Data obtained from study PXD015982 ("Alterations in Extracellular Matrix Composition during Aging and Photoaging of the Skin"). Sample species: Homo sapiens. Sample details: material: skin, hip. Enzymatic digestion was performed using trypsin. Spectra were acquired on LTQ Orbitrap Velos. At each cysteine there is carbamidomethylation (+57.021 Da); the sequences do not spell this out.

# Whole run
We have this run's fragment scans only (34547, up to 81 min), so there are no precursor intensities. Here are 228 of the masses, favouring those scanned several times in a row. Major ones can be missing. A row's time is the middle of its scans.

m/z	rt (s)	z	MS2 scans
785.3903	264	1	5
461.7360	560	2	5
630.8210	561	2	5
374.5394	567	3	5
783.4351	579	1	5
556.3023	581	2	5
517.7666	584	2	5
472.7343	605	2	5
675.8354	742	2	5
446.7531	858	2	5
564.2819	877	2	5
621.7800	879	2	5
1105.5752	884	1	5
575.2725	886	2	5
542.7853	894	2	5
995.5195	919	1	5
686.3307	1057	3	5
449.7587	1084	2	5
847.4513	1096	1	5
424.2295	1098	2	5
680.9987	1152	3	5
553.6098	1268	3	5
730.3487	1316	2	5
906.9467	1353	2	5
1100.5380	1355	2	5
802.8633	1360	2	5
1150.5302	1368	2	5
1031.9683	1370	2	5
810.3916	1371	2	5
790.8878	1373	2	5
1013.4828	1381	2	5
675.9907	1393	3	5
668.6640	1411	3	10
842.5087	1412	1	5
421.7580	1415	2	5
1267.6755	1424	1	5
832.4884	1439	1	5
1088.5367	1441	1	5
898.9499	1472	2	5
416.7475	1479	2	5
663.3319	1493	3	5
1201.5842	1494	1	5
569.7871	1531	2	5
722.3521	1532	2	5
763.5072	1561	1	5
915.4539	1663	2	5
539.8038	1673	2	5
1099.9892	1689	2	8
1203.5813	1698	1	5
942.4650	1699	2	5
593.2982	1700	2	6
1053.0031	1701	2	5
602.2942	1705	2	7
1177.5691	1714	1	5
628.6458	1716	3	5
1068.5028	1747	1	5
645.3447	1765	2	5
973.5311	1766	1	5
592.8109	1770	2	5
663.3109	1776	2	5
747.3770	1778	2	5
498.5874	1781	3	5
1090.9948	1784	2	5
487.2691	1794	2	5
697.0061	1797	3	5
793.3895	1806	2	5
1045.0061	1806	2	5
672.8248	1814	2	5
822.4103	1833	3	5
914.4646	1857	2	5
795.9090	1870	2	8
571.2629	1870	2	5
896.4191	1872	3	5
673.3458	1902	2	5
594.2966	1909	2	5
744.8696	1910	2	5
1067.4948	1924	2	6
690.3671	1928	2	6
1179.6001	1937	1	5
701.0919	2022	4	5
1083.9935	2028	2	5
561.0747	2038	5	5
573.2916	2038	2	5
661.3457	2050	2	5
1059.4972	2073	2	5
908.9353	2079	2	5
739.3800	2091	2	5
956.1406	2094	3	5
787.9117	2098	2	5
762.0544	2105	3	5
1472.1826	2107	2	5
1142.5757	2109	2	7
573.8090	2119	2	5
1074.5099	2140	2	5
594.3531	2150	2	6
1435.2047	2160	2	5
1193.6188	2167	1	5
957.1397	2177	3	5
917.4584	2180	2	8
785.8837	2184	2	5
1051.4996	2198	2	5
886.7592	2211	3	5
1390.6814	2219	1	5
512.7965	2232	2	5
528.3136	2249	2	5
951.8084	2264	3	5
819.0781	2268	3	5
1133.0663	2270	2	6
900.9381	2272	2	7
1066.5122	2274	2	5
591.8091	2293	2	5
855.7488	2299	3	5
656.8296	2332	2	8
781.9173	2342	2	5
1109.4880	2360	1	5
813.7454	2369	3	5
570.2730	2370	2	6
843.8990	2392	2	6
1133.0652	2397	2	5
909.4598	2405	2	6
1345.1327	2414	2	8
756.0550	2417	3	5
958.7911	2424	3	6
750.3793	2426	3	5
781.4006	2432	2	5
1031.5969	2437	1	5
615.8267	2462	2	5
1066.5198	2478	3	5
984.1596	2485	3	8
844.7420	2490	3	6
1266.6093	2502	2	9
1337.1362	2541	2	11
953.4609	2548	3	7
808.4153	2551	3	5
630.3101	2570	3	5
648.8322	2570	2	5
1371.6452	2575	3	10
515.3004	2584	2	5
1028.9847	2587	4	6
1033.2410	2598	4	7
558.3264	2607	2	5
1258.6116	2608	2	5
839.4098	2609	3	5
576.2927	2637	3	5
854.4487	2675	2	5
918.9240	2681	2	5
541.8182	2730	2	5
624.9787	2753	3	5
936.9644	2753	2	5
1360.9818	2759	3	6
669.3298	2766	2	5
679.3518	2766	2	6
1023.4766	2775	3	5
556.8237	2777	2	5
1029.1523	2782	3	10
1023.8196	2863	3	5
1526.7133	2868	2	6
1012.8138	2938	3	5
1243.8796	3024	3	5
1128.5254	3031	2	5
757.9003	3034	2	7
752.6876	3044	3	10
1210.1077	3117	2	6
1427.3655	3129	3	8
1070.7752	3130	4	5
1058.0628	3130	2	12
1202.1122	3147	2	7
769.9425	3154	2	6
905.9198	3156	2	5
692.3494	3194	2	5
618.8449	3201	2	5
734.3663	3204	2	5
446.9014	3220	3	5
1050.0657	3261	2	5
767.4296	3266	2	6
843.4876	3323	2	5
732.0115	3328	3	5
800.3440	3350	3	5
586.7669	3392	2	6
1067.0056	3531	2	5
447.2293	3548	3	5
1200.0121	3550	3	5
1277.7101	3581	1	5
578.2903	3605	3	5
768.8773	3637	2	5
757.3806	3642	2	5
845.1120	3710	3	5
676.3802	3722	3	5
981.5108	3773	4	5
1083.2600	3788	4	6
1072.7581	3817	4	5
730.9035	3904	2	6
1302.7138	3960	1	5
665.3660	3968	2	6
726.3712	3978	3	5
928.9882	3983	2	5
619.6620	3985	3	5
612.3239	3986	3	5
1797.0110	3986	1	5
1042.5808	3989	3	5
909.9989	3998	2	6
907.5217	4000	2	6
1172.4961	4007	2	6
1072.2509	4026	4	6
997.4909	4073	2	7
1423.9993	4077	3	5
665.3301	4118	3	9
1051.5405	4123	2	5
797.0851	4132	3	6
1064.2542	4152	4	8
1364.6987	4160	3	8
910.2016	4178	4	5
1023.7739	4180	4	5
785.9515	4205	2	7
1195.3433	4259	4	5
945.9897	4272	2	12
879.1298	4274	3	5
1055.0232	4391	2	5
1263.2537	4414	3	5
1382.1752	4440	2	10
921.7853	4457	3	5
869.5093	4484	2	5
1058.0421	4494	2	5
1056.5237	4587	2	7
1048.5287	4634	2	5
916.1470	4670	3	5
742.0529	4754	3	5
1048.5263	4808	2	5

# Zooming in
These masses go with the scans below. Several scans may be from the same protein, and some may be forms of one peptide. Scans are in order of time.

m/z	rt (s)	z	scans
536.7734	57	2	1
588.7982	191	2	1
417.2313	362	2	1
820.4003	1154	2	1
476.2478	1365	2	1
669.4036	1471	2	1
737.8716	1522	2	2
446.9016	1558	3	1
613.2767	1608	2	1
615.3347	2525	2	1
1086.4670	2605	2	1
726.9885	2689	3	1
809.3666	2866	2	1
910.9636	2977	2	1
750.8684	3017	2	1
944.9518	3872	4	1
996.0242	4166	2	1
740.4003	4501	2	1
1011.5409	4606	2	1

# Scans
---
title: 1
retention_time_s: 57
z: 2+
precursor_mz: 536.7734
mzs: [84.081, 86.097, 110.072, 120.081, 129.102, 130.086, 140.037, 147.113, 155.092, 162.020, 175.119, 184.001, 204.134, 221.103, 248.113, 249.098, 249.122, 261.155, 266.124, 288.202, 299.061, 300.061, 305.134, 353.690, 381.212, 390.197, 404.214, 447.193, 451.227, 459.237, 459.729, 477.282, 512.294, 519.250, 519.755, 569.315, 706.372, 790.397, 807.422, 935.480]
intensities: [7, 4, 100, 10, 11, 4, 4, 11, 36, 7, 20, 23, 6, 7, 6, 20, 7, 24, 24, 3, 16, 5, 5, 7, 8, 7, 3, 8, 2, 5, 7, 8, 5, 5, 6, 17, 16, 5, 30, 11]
Proposed sequence: HQTHGSHLR
Est. probability: 0.99
Runners-up: none
Fragment annotation:
Imm-L/I: 86.097
Imm-H: 110.072
y1: 175.119
b2-18: 248.113
b2-17: 249.098
b2: 266.124
y2: 288.202
y6^2: 353.690
y7^2: 404.214
y8-18^2: 459.237
y8-17^2: 459.729
y4: 512.294
y5: 569.315
y6: 706.372
y7-17: 790.397
y7: 807.422
y8: 935.480

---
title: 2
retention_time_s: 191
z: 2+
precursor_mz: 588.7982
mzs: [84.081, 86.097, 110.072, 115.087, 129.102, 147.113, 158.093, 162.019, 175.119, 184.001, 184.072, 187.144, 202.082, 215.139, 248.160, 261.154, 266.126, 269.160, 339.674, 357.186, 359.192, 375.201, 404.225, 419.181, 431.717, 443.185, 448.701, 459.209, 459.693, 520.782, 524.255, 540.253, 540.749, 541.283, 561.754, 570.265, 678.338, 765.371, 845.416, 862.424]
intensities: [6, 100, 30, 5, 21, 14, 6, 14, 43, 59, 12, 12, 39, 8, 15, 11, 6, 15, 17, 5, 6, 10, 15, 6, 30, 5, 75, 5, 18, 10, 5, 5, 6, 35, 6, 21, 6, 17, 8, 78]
Proposed sequence: GGSLPSHHQTR
Est. probability: 0.99
Runners-up: none
Fragment annotation:
Imm-L/I: 86.097
Imm-H: 110.072
y1-17: 158.093
y1: 175.119
b3-18: 184.072
b3: 202.082
internal HQ: 266.126
y5^2: 339.674
y3: 404.225
y7^2: 431.717
internal PSHH: 459.209
y4-17: 524.255
y4: 541.283
y5: 678.338
y6: 765.371
y7: 862.424

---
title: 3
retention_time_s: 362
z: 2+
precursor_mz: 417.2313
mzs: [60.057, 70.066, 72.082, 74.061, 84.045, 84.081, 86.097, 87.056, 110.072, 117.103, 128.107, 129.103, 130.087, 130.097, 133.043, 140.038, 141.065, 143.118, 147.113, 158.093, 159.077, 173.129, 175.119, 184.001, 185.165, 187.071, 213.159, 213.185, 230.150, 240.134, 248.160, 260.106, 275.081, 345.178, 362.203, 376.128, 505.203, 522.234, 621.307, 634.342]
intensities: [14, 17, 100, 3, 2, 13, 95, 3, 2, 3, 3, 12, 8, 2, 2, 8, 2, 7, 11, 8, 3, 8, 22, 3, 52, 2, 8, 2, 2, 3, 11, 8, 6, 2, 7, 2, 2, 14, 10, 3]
Proposed sequence: VIVCNTK
Est. probability: 0.99
Runners-up: none
Fragment annotation:
Imm-V: 72.082
Imm-T: 74.061
Imm-K-17: 84.081
Imm-L/I: 86.097
Imm-N: 87.056
y1-18: 129.103
y1-17: 130.087
Imm-C(cam): 133.043
y1: 147.113
a2: 185.165
b2: 213.159
y2-18: 230.150
y2: 248.160
internal VC: 260.106
internal CN: 275.081
y3-17: 345.178
y3: 362.203
internal CNT: 376.128
y4-17: 505.203
y4: 522.234
y5: 621.307

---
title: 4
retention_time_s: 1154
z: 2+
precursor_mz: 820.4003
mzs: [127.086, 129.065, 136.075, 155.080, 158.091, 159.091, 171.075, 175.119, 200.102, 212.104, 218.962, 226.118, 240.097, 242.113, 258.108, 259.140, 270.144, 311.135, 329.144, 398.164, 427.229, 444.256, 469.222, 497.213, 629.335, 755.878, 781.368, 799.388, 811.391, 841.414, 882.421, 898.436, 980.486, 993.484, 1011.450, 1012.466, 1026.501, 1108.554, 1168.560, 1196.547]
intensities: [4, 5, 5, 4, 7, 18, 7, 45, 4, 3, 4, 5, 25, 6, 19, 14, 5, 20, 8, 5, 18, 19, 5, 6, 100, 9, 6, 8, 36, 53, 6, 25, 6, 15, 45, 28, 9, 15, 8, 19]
Proposed sequence: EQAWQRPDGQPATR
Est. probability: 0.99
Runners-up: none
Fragment annotation:
y1-17: 158.091
Imm-W: 159.091
y1: 175.119
internal QA: 200.102
internal QP: 226.118
b2-18: 240.097
b2: 258.108
y2-17: 259.140
internal PAT: 270.144
b3-18: 311.135
b3: 329.144
internal PDGQ: 398.164
y4-17: 427.229
y4: 444.256
b4-18: 497.213
y6: 629.335
y13^2: 755.878
b6-18: 781.368
b6: 799.388
precursor-18^2: 811.391
y8: 841.414
y9-17: 980.486
b8: 1011.450
y10-17: 1108.554
b10: 1196.547

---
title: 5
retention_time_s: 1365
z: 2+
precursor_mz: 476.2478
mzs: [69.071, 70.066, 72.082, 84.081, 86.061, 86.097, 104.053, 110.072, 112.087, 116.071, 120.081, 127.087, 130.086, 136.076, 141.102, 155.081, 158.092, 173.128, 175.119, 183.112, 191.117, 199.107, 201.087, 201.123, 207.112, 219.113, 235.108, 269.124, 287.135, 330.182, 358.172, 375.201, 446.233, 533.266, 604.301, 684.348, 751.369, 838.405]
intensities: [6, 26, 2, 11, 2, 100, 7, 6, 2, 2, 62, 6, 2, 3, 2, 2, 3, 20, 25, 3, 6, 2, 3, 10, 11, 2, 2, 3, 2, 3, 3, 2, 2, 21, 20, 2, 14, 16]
Proposed sequence: ISFASAAER
Est. probability: 0.99
Runners-up: none
Fragment annotation:
Imm-L/I: 86.097
Imm-R-17: 112.087
Imm-F: 120.081
y1-17: 158.092
a2: 173.128
y1: 175.119
b2-18: 183.112
internal FA-28: 191.117
internal AE: 201.087
b2: 201.123
internal SF-28: 207.112
internal FA: 219.113
internal SF: 235.108
y2-17: 287.135
b3-18: 330.182
y3-17: 358.172
y3: 375.201
y4: 446.233
y5: 533.266
y6: 604.301
y7: 751.369
y8: 838.405

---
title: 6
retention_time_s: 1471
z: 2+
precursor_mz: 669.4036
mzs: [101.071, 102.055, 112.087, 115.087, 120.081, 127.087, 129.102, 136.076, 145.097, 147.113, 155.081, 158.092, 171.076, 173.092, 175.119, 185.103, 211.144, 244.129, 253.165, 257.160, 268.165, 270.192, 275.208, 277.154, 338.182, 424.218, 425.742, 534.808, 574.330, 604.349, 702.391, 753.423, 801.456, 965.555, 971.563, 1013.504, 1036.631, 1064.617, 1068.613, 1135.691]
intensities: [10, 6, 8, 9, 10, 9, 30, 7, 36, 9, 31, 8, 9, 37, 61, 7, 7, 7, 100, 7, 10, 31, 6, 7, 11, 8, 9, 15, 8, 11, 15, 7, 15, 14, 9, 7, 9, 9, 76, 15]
Proposed sequence: LRPGIVQSGGVVR
Est. probability: 0.99
Runners-up: none
Fragment annotation:
Imm-Q: 101.071
Imm-R-17: 112.087
internal PG-28: 127.087
internal PG: 155.081
y1-17: 158.092
y1: 175.119
b2-17: 253.165
y2-17: 257.160
internal PGI: 268.165
b2: 270.192
y11^2: 534.808
y6: 574.330
y12-17^2: 604.349
y7: 702.391
y8: 801.456
b10: 965.555
y10: 971.563
a11: 1036.631
b11: 1064.617
y11: 1068.613

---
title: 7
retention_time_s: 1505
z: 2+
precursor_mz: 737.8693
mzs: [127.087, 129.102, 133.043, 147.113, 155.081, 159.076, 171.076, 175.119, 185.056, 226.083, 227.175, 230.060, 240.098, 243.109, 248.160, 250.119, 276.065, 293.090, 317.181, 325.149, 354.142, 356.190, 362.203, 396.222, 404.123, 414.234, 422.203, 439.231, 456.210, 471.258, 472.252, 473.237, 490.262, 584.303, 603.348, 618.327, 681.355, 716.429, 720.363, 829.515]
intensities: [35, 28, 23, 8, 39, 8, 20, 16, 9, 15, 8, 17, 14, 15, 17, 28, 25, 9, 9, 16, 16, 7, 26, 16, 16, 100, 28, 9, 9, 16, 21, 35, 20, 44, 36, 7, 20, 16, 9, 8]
Proposed sequence: CDQQNIIIQNTK
Est. probability: 0.99
Runners-up: none
Fragment annotation:
y1-18: 129.102
a1: 133.043
y1: 147.113
y2: 248.160
b2: 276.065
internal QNI: 356.190
y3: 362.203
b3: 404.123
y4-18: 472.252
y4-17: 473.237
y4: 490.262
y5: 603.348
y6: 716.429
y7: 829.515

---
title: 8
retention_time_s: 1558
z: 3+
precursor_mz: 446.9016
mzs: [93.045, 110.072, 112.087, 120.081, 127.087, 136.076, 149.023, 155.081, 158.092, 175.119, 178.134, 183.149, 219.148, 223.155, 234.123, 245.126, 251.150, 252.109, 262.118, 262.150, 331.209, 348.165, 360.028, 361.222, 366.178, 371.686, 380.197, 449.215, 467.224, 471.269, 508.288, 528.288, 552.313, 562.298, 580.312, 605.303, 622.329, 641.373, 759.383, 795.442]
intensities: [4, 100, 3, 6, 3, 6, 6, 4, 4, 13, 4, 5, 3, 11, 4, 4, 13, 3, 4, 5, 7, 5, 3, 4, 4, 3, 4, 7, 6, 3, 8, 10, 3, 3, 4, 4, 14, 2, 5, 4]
Proposed sequence: HLDTLHNFVSR
Est. probability: 0.99
Runners-up: none
Fragment annotation:
Imm-H: 110.072
Imm-R-17: 112.087
Imm-F: 120.081
y1-17: 158.092
y1: 175.119
a2: 223.155
internal NF-28: 234.123
y2-17: 245.126
b2: 251.150
internal HN: 252.109
internal NF: 262.118
y2: 262.150
b3-18: 348.165
y3: 361.222
b3: 366.178
y6-17^2: 371.686
y6^2: 380.197
b4-18: 449.215
b4: 467.224
y4: 508.288
a5: 552.313
b5-18: 562.298
b5: 580.312
y5-17: 605.303
y5: 622.329
y6: 759.383

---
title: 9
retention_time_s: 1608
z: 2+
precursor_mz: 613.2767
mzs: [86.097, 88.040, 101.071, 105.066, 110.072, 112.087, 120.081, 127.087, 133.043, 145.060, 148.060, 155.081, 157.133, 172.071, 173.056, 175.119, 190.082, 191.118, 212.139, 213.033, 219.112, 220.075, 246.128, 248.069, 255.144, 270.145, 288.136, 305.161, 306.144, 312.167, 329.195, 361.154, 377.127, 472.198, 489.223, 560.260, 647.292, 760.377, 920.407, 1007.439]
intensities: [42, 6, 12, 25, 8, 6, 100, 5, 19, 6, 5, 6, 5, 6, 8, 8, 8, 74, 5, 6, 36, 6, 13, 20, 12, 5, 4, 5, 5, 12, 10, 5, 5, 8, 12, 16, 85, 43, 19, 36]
Proposed sequence: AFSCISACGPR
Est. probability: 0.99
Runners-up: none
Fragment annotation:
Imm-L/I: 86.097
Imm-R-17: 112.087
Imm-F: 120.081
internal GP-28: 127.087
Imm-C(cam): 133.043
internal GP: 155.081
y1: 175.119
a2: 191.118
b2: 219.112
internal SC-28: 220.075
internal SC: 248.069
y2-17: 255.144
b3-18: 288.136
b3: 306.144
y3-17: 312.167
y3: 329.195
internal SCI: 361.154
y4-17: 472.198
y4: 489.223
y5: 560.260
y6: 647.292
y7: 760.377
y8: 920.407
y9: 1007.439

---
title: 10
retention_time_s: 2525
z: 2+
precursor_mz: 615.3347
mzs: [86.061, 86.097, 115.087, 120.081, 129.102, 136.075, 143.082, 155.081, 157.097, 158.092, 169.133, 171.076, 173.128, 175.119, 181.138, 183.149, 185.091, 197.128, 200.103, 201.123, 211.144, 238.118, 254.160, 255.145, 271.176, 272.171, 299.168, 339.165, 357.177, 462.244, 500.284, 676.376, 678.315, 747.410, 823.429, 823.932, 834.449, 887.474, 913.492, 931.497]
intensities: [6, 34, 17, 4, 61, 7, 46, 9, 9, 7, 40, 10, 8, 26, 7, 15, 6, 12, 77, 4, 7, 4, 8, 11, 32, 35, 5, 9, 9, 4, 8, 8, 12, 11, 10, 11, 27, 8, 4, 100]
Proposed sequence: AAGVPSATITWR
Est. probability: 0.99
Runners-up: none
Fragment annotation:
Imm-L/I: 86.097
a2: 115.087
internal GV-28: 129.102
b2: 143.082
internal GV: 157.097
y1-17: 158.092
internal VP-28: 169.133
y1: 175.119
internal PS: 185.091
internal VP: 197.128
b3: 200.103
a4: 271.176
b4: 299.168
internal PSAT: 357.177
y3: 462.244
y5: 676.376
y6: 747.410
y7: 834.449
y8-18: 913.492
y8: 931.497

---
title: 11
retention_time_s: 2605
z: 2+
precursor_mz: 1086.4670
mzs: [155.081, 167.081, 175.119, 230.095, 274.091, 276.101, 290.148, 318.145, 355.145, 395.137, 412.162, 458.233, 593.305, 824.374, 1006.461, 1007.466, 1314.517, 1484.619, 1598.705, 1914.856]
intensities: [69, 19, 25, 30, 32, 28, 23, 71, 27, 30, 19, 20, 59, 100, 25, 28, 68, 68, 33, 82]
Proposed sequence: CPPGYIGLSCQDCAPGYTR
Est. probability: 0.99
Runners-up: none
Fragment annotation:
internal PG: 155.081
y1: 175.119
a2: 230.095
internal PGY: 318.145
b3: 355.145
b4: 412.162
y5: 593.305
y7: 824.374
y18^2: 1006.461
y11: 1314.517
y13: 1484.619
y17: 1914.856

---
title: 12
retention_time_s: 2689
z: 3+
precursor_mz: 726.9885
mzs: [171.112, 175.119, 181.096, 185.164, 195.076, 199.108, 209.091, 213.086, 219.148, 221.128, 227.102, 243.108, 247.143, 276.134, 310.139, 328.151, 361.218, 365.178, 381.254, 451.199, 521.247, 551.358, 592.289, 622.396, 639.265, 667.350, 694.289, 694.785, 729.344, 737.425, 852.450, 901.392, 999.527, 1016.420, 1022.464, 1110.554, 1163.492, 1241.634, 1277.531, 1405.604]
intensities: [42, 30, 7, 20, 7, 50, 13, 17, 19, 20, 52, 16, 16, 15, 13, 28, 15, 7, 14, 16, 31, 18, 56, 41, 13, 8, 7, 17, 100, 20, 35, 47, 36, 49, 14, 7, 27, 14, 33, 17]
Proposed sequence: GLEPETFQNFDGDHACSVR
Est. probability: 0.99
Runners-up: none
Fragment annotation:
b2: 171.112
y1: 175.119
internal EP-28: 199.108
internal EP-18: 209.091
internal EP: 227.102
internal QN: 243.108
internal FQ: 276.134
internal PET-18: 310.139
internal PET: 328.151
y3: 361.218
y6^2: 365.178
y8^2: 451.199
y4: 521.247
y5: 592.289
y11^2: 639.265
y12-18^2: 694.289
y12-17^2: 694.785
y6: 729.344
y8: 901.392
y9: 1016.420
y10: 1163.492
y11: 1277.531
y12: 1405.604

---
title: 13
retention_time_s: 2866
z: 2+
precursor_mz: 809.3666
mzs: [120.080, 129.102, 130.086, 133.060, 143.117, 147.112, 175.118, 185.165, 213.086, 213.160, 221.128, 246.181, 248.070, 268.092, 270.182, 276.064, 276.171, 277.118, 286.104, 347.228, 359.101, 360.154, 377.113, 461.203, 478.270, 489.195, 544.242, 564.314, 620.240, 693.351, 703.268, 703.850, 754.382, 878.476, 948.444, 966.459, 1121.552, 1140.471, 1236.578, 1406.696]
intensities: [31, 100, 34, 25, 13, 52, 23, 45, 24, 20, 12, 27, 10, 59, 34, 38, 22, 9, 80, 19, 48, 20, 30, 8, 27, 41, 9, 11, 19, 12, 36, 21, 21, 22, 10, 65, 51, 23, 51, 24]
Proposed sequence: DCTFKPDFEMTVK
Est. probability: 0.99
Runners-up: none
Fragment annotation:
Imm-F: 120.080
y1-18: 129.102
y1-17: 130.086
y1: 147.112
y2: 246.181
a2: 248.070
b2: 276.064
y3: 347.228
b3-18: 359.101
internal PDF: 360.154
b3: 377.113
internal EMTV: 461.203
y4: 478.270
internal PDFE: 489.195
internal PDFEM: 620.240
y6: 754.382
y8-18: 948.444
y8: 966.459
b9: 1140.471

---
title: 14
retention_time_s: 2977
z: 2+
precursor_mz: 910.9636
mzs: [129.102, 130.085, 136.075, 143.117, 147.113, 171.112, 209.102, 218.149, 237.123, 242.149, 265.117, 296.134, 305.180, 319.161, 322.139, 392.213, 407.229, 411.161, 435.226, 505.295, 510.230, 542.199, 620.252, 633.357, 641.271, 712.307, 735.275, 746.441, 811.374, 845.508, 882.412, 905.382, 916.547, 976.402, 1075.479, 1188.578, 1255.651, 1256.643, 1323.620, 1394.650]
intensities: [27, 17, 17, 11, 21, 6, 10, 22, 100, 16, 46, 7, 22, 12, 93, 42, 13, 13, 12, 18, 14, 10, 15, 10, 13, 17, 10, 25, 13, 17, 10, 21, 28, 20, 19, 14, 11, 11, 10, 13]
Proposed sequence: TYGLMDSHAVLQISSAK
Est. probability: 0.99
Runners-up: none
Fragment annotation:
y1-18: 129.102
y1-17: 130.085
Imm-Y: 136.075
internal GL-28: 143.117
y1: 147.113
internal GL: 171.112
internal HA: 209.102
y2: 218.149
a2: 237.123
internal LQ: 242.149
b2: 265.117
internal SHA: 296.134
y3: 305.180
b3: 322.139
y4: 392.213
a4: 407.229
internal DSHA: 411.161
b4: 435.226
y5: 505.295
y6: 633.357
y7: 746.441
y8: 845.508
b8: 905.382
y9: 916.547
b10: 1075.479
b11: 1188.578
y12: 1255.651
y12 isotope: 1256.643

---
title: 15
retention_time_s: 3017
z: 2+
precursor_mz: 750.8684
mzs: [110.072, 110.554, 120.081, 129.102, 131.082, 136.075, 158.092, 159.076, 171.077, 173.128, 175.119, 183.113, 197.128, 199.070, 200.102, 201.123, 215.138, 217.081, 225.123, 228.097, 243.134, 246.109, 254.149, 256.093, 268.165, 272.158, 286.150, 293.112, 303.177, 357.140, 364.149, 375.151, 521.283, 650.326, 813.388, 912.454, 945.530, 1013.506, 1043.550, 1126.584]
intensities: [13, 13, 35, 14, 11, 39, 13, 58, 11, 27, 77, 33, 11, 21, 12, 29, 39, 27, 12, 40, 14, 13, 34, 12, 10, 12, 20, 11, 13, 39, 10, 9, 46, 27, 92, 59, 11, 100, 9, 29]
Proposed sequence: TGSELTVYEAFQR
Est. probability: 0.99
Runners-up: none
Fragment annotation:
Imm-F: 120.081
a2: 131.082
Imm-Y: 136.075
y1-17: 158.092
b2: 159.076
internal TV-28: 173.128
y1: 175.119
internal TV-18: 183.113
internal LT-18: 197.128
internal SE-18: 199.070
internal TV: 201.123
internal LT: 215.138
internal SE: 217.081
internal EL-18: 225.123
b3-18: 228.097
internal EL: 243.134
b3: 246.109
y2-17: 286.150
internal YE: 293.112
y2: 303.177
b4-18: 357.140
internal YEA: 364.149
b4: 375.151
y4: 521.283
y5: 650.326
y6: 813.388
y7: 912.454
y8: 1013.506
y9: 1126.584

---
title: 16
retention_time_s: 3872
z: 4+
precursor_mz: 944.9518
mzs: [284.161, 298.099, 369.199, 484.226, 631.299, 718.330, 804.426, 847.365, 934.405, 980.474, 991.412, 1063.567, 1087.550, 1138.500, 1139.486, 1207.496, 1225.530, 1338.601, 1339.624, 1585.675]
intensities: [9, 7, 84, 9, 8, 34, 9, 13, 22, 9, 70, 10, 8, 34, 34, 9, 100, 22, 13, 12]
Proposed sequence: TSLDSNENLLLVHCGPTLINSCISFGSESFDGHR
Est. probability: 0.90
Runners-up: none
Fragment annotation:
b3-18: 284.161
internal HC: 298.099
y3: 369.199
y4: 484.226
y5: 631.299
y6: 718.330
y7: 847.365
y8: 934.405
y9: 991.412
b20-18^2: 1087.550
y10: 1138.500
y11-18: 1207.496
y11: 1225.530
y12: 1338.601
y14: 1585.675

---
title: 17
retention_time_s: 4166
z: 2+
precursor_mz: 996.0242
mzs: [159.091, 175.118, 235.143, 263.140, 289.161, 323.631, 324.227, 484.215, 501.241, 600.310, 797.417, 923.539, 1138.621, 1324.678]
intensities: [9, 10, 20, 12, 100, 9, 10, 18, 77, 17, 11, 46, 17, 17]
Proposed sequence: VYIGSFWSQPLLVPDNR
Est. probability: 0.99
Runners-up: none
Fragment annotation:
Imm-W: 159.091
y1: 175.118
a2: 235.143
b2: 263.140
y2: 289.161
internal PLL: 324.227
y4-17: 484.215
y4: 501.241
y5: 600.310
y8: 923.539
y10: 1138.621
y11: 1324.678

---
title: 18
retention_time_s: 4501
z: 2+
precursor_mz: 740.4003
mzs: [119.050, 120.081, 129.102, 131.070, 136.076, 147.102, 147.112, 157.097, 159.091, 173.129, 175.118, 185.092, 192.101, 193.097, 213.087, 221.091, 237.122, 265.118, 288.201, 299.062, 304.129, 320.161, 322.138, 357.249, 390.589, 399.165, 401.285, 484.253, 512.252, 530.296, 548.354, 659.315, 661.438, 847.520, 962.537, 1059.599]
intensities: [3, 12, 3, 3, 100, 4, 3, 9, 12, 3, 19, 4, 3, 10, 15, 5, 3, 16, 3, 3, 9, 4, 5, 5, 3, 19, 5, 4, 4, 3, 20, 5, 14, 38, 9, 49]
Proposed sequence: VGYTPDWIFLLR
Est. probability: 0.99
Runners-up: none
Fragment annotation:
Imm-F: 120.081
a2: 129.102
Imm-Y: 136.076
b2: 157.097
Imm-W: 159.091
y1: 175.118
internal PD-28: 185.092
internal GY-28: 193.097
internal PD: 213.087
internal GY: 221.091
internal YT-28: 237.122
internal YT: 265.118
y2: 288.201
internal GYT-18: 304.129
b3: 320.161
internal GYT: 322.138
internal PDW: 399.165
y3: 401.285
internal PDWI: 512.252
y8^2: 530.296
y4: 548.354
internal PDWIF: 659.315
y5: 661.438
y6: 847.520
y7: 962.537
y8: 1059.599

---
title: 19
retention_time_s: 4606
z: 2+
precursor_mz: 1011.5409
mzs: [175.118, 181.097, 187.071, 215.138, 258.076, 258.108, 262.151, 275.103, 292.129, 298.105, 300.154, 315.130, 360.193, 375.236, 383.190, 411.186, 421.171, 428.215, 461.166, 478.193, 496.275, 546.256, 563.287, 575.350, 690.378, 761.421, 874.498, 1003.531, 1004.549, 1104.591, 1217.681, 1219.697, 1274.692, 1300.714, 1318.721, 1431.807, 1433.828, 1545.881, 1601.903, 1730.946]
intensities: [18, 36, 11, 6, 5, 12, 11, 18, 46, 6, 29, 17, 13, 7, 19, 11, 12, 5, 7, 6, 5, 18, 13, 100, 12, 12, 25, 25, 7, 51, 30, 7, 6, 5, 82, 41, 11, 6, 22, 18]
Proposed sequence: YQEGLITLTELADSLLSR
Est. probability: 0.99
Runners-up: none
Fragment annotation:
y1: 175.118
internal EG: 187.071
internal IT: 215.138
internal QE: 258.108
y2: 262.151
b2-17: 275.103
b2: 292.129
internal EGL: 300.154
internal QEG: 315.130
y3: 375.236
b3: 421.171
internal QEGL: 428.215
b4-17: 461.166
b4: 478.193
y5: 575.350
y6: 690.378
y7: 761.421
y8: 874.498
y9: 1003.531
y10: 1104.591
y11: 1217.681
y12-18: 1300.714
y12: 1318.721
y13: 1431.807
y15: 1601.903
y16: 1730.946

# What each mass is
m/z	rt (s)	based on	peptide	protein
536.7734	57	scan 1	HQTHGSHLR	HSPG2
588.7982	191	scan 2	GGSLPSHHQTR	HSPG2
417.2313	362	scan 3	VIVCNTK	LGALS3
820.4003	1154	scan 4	EQAWQRPDGQPATR	HSPG2
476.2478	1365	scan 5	ISFASAAER	DST
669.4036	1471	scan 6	LRPGIVQSGGVVR	HSPG2
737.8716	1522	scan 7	CDQQNIIIQNTK	DST
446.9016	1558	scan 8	HLDTLHNFVSR	DST (or a close relative)
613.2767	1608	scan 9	AFSCISACGPR	KRT86 (or a close relative)
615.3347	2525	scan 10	AAGVPSATITWR	HSPG2
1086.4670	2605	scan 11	CPPGYIGLSCQDCAPGYTR	HSPG2
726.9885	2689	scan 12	GLEPETFQNFDGDHACSVR	DST
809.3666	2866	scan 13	DCTFKPDFEMTVK	DST
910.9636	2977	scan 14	TYGLMDSHAVLQISSAK	HSPG2
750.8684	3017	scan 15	TGSELTVYEAFQR	DST
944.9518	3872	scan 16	TSLDSNENLLLVHCGPTLINSCISFGSESFDGHR	DST (or a close relative)
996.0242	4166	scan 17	VYIGSFWSQPLLVPDNR	EHD2
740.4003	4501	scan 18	VGYTPDWIFLLR	CLTC (or a close relative)
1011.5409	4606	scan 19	YQEGLITLTELADSLLSR	DST

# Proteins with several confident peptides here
- Scans 1, 2, 4, 6, 10, 11 and 14: 7 peptides of Basement membrane-specific heparan sulfate proteoglycan core protein (HSPG2, P98160). These scans cover residues 1061-1074, 1532-1550, 1979-1990, 2674-2682, 2764-2774, 3160-3176 and 3529-3541 of its 4391 residues.
- Scans 5, 7, 8, 12, 13, 15, 16 and 19: 8 peptides of Isoform 3 of Dystonin (DST, Q03001-3). These scans cover residues 23-56, 371-381, 1667-1678, 1875-1887, 2065-2083, 2151-2159, 2346-2358 and 2420-2437 of its 2649 residues. 2 of the peptides could also come from a close relative.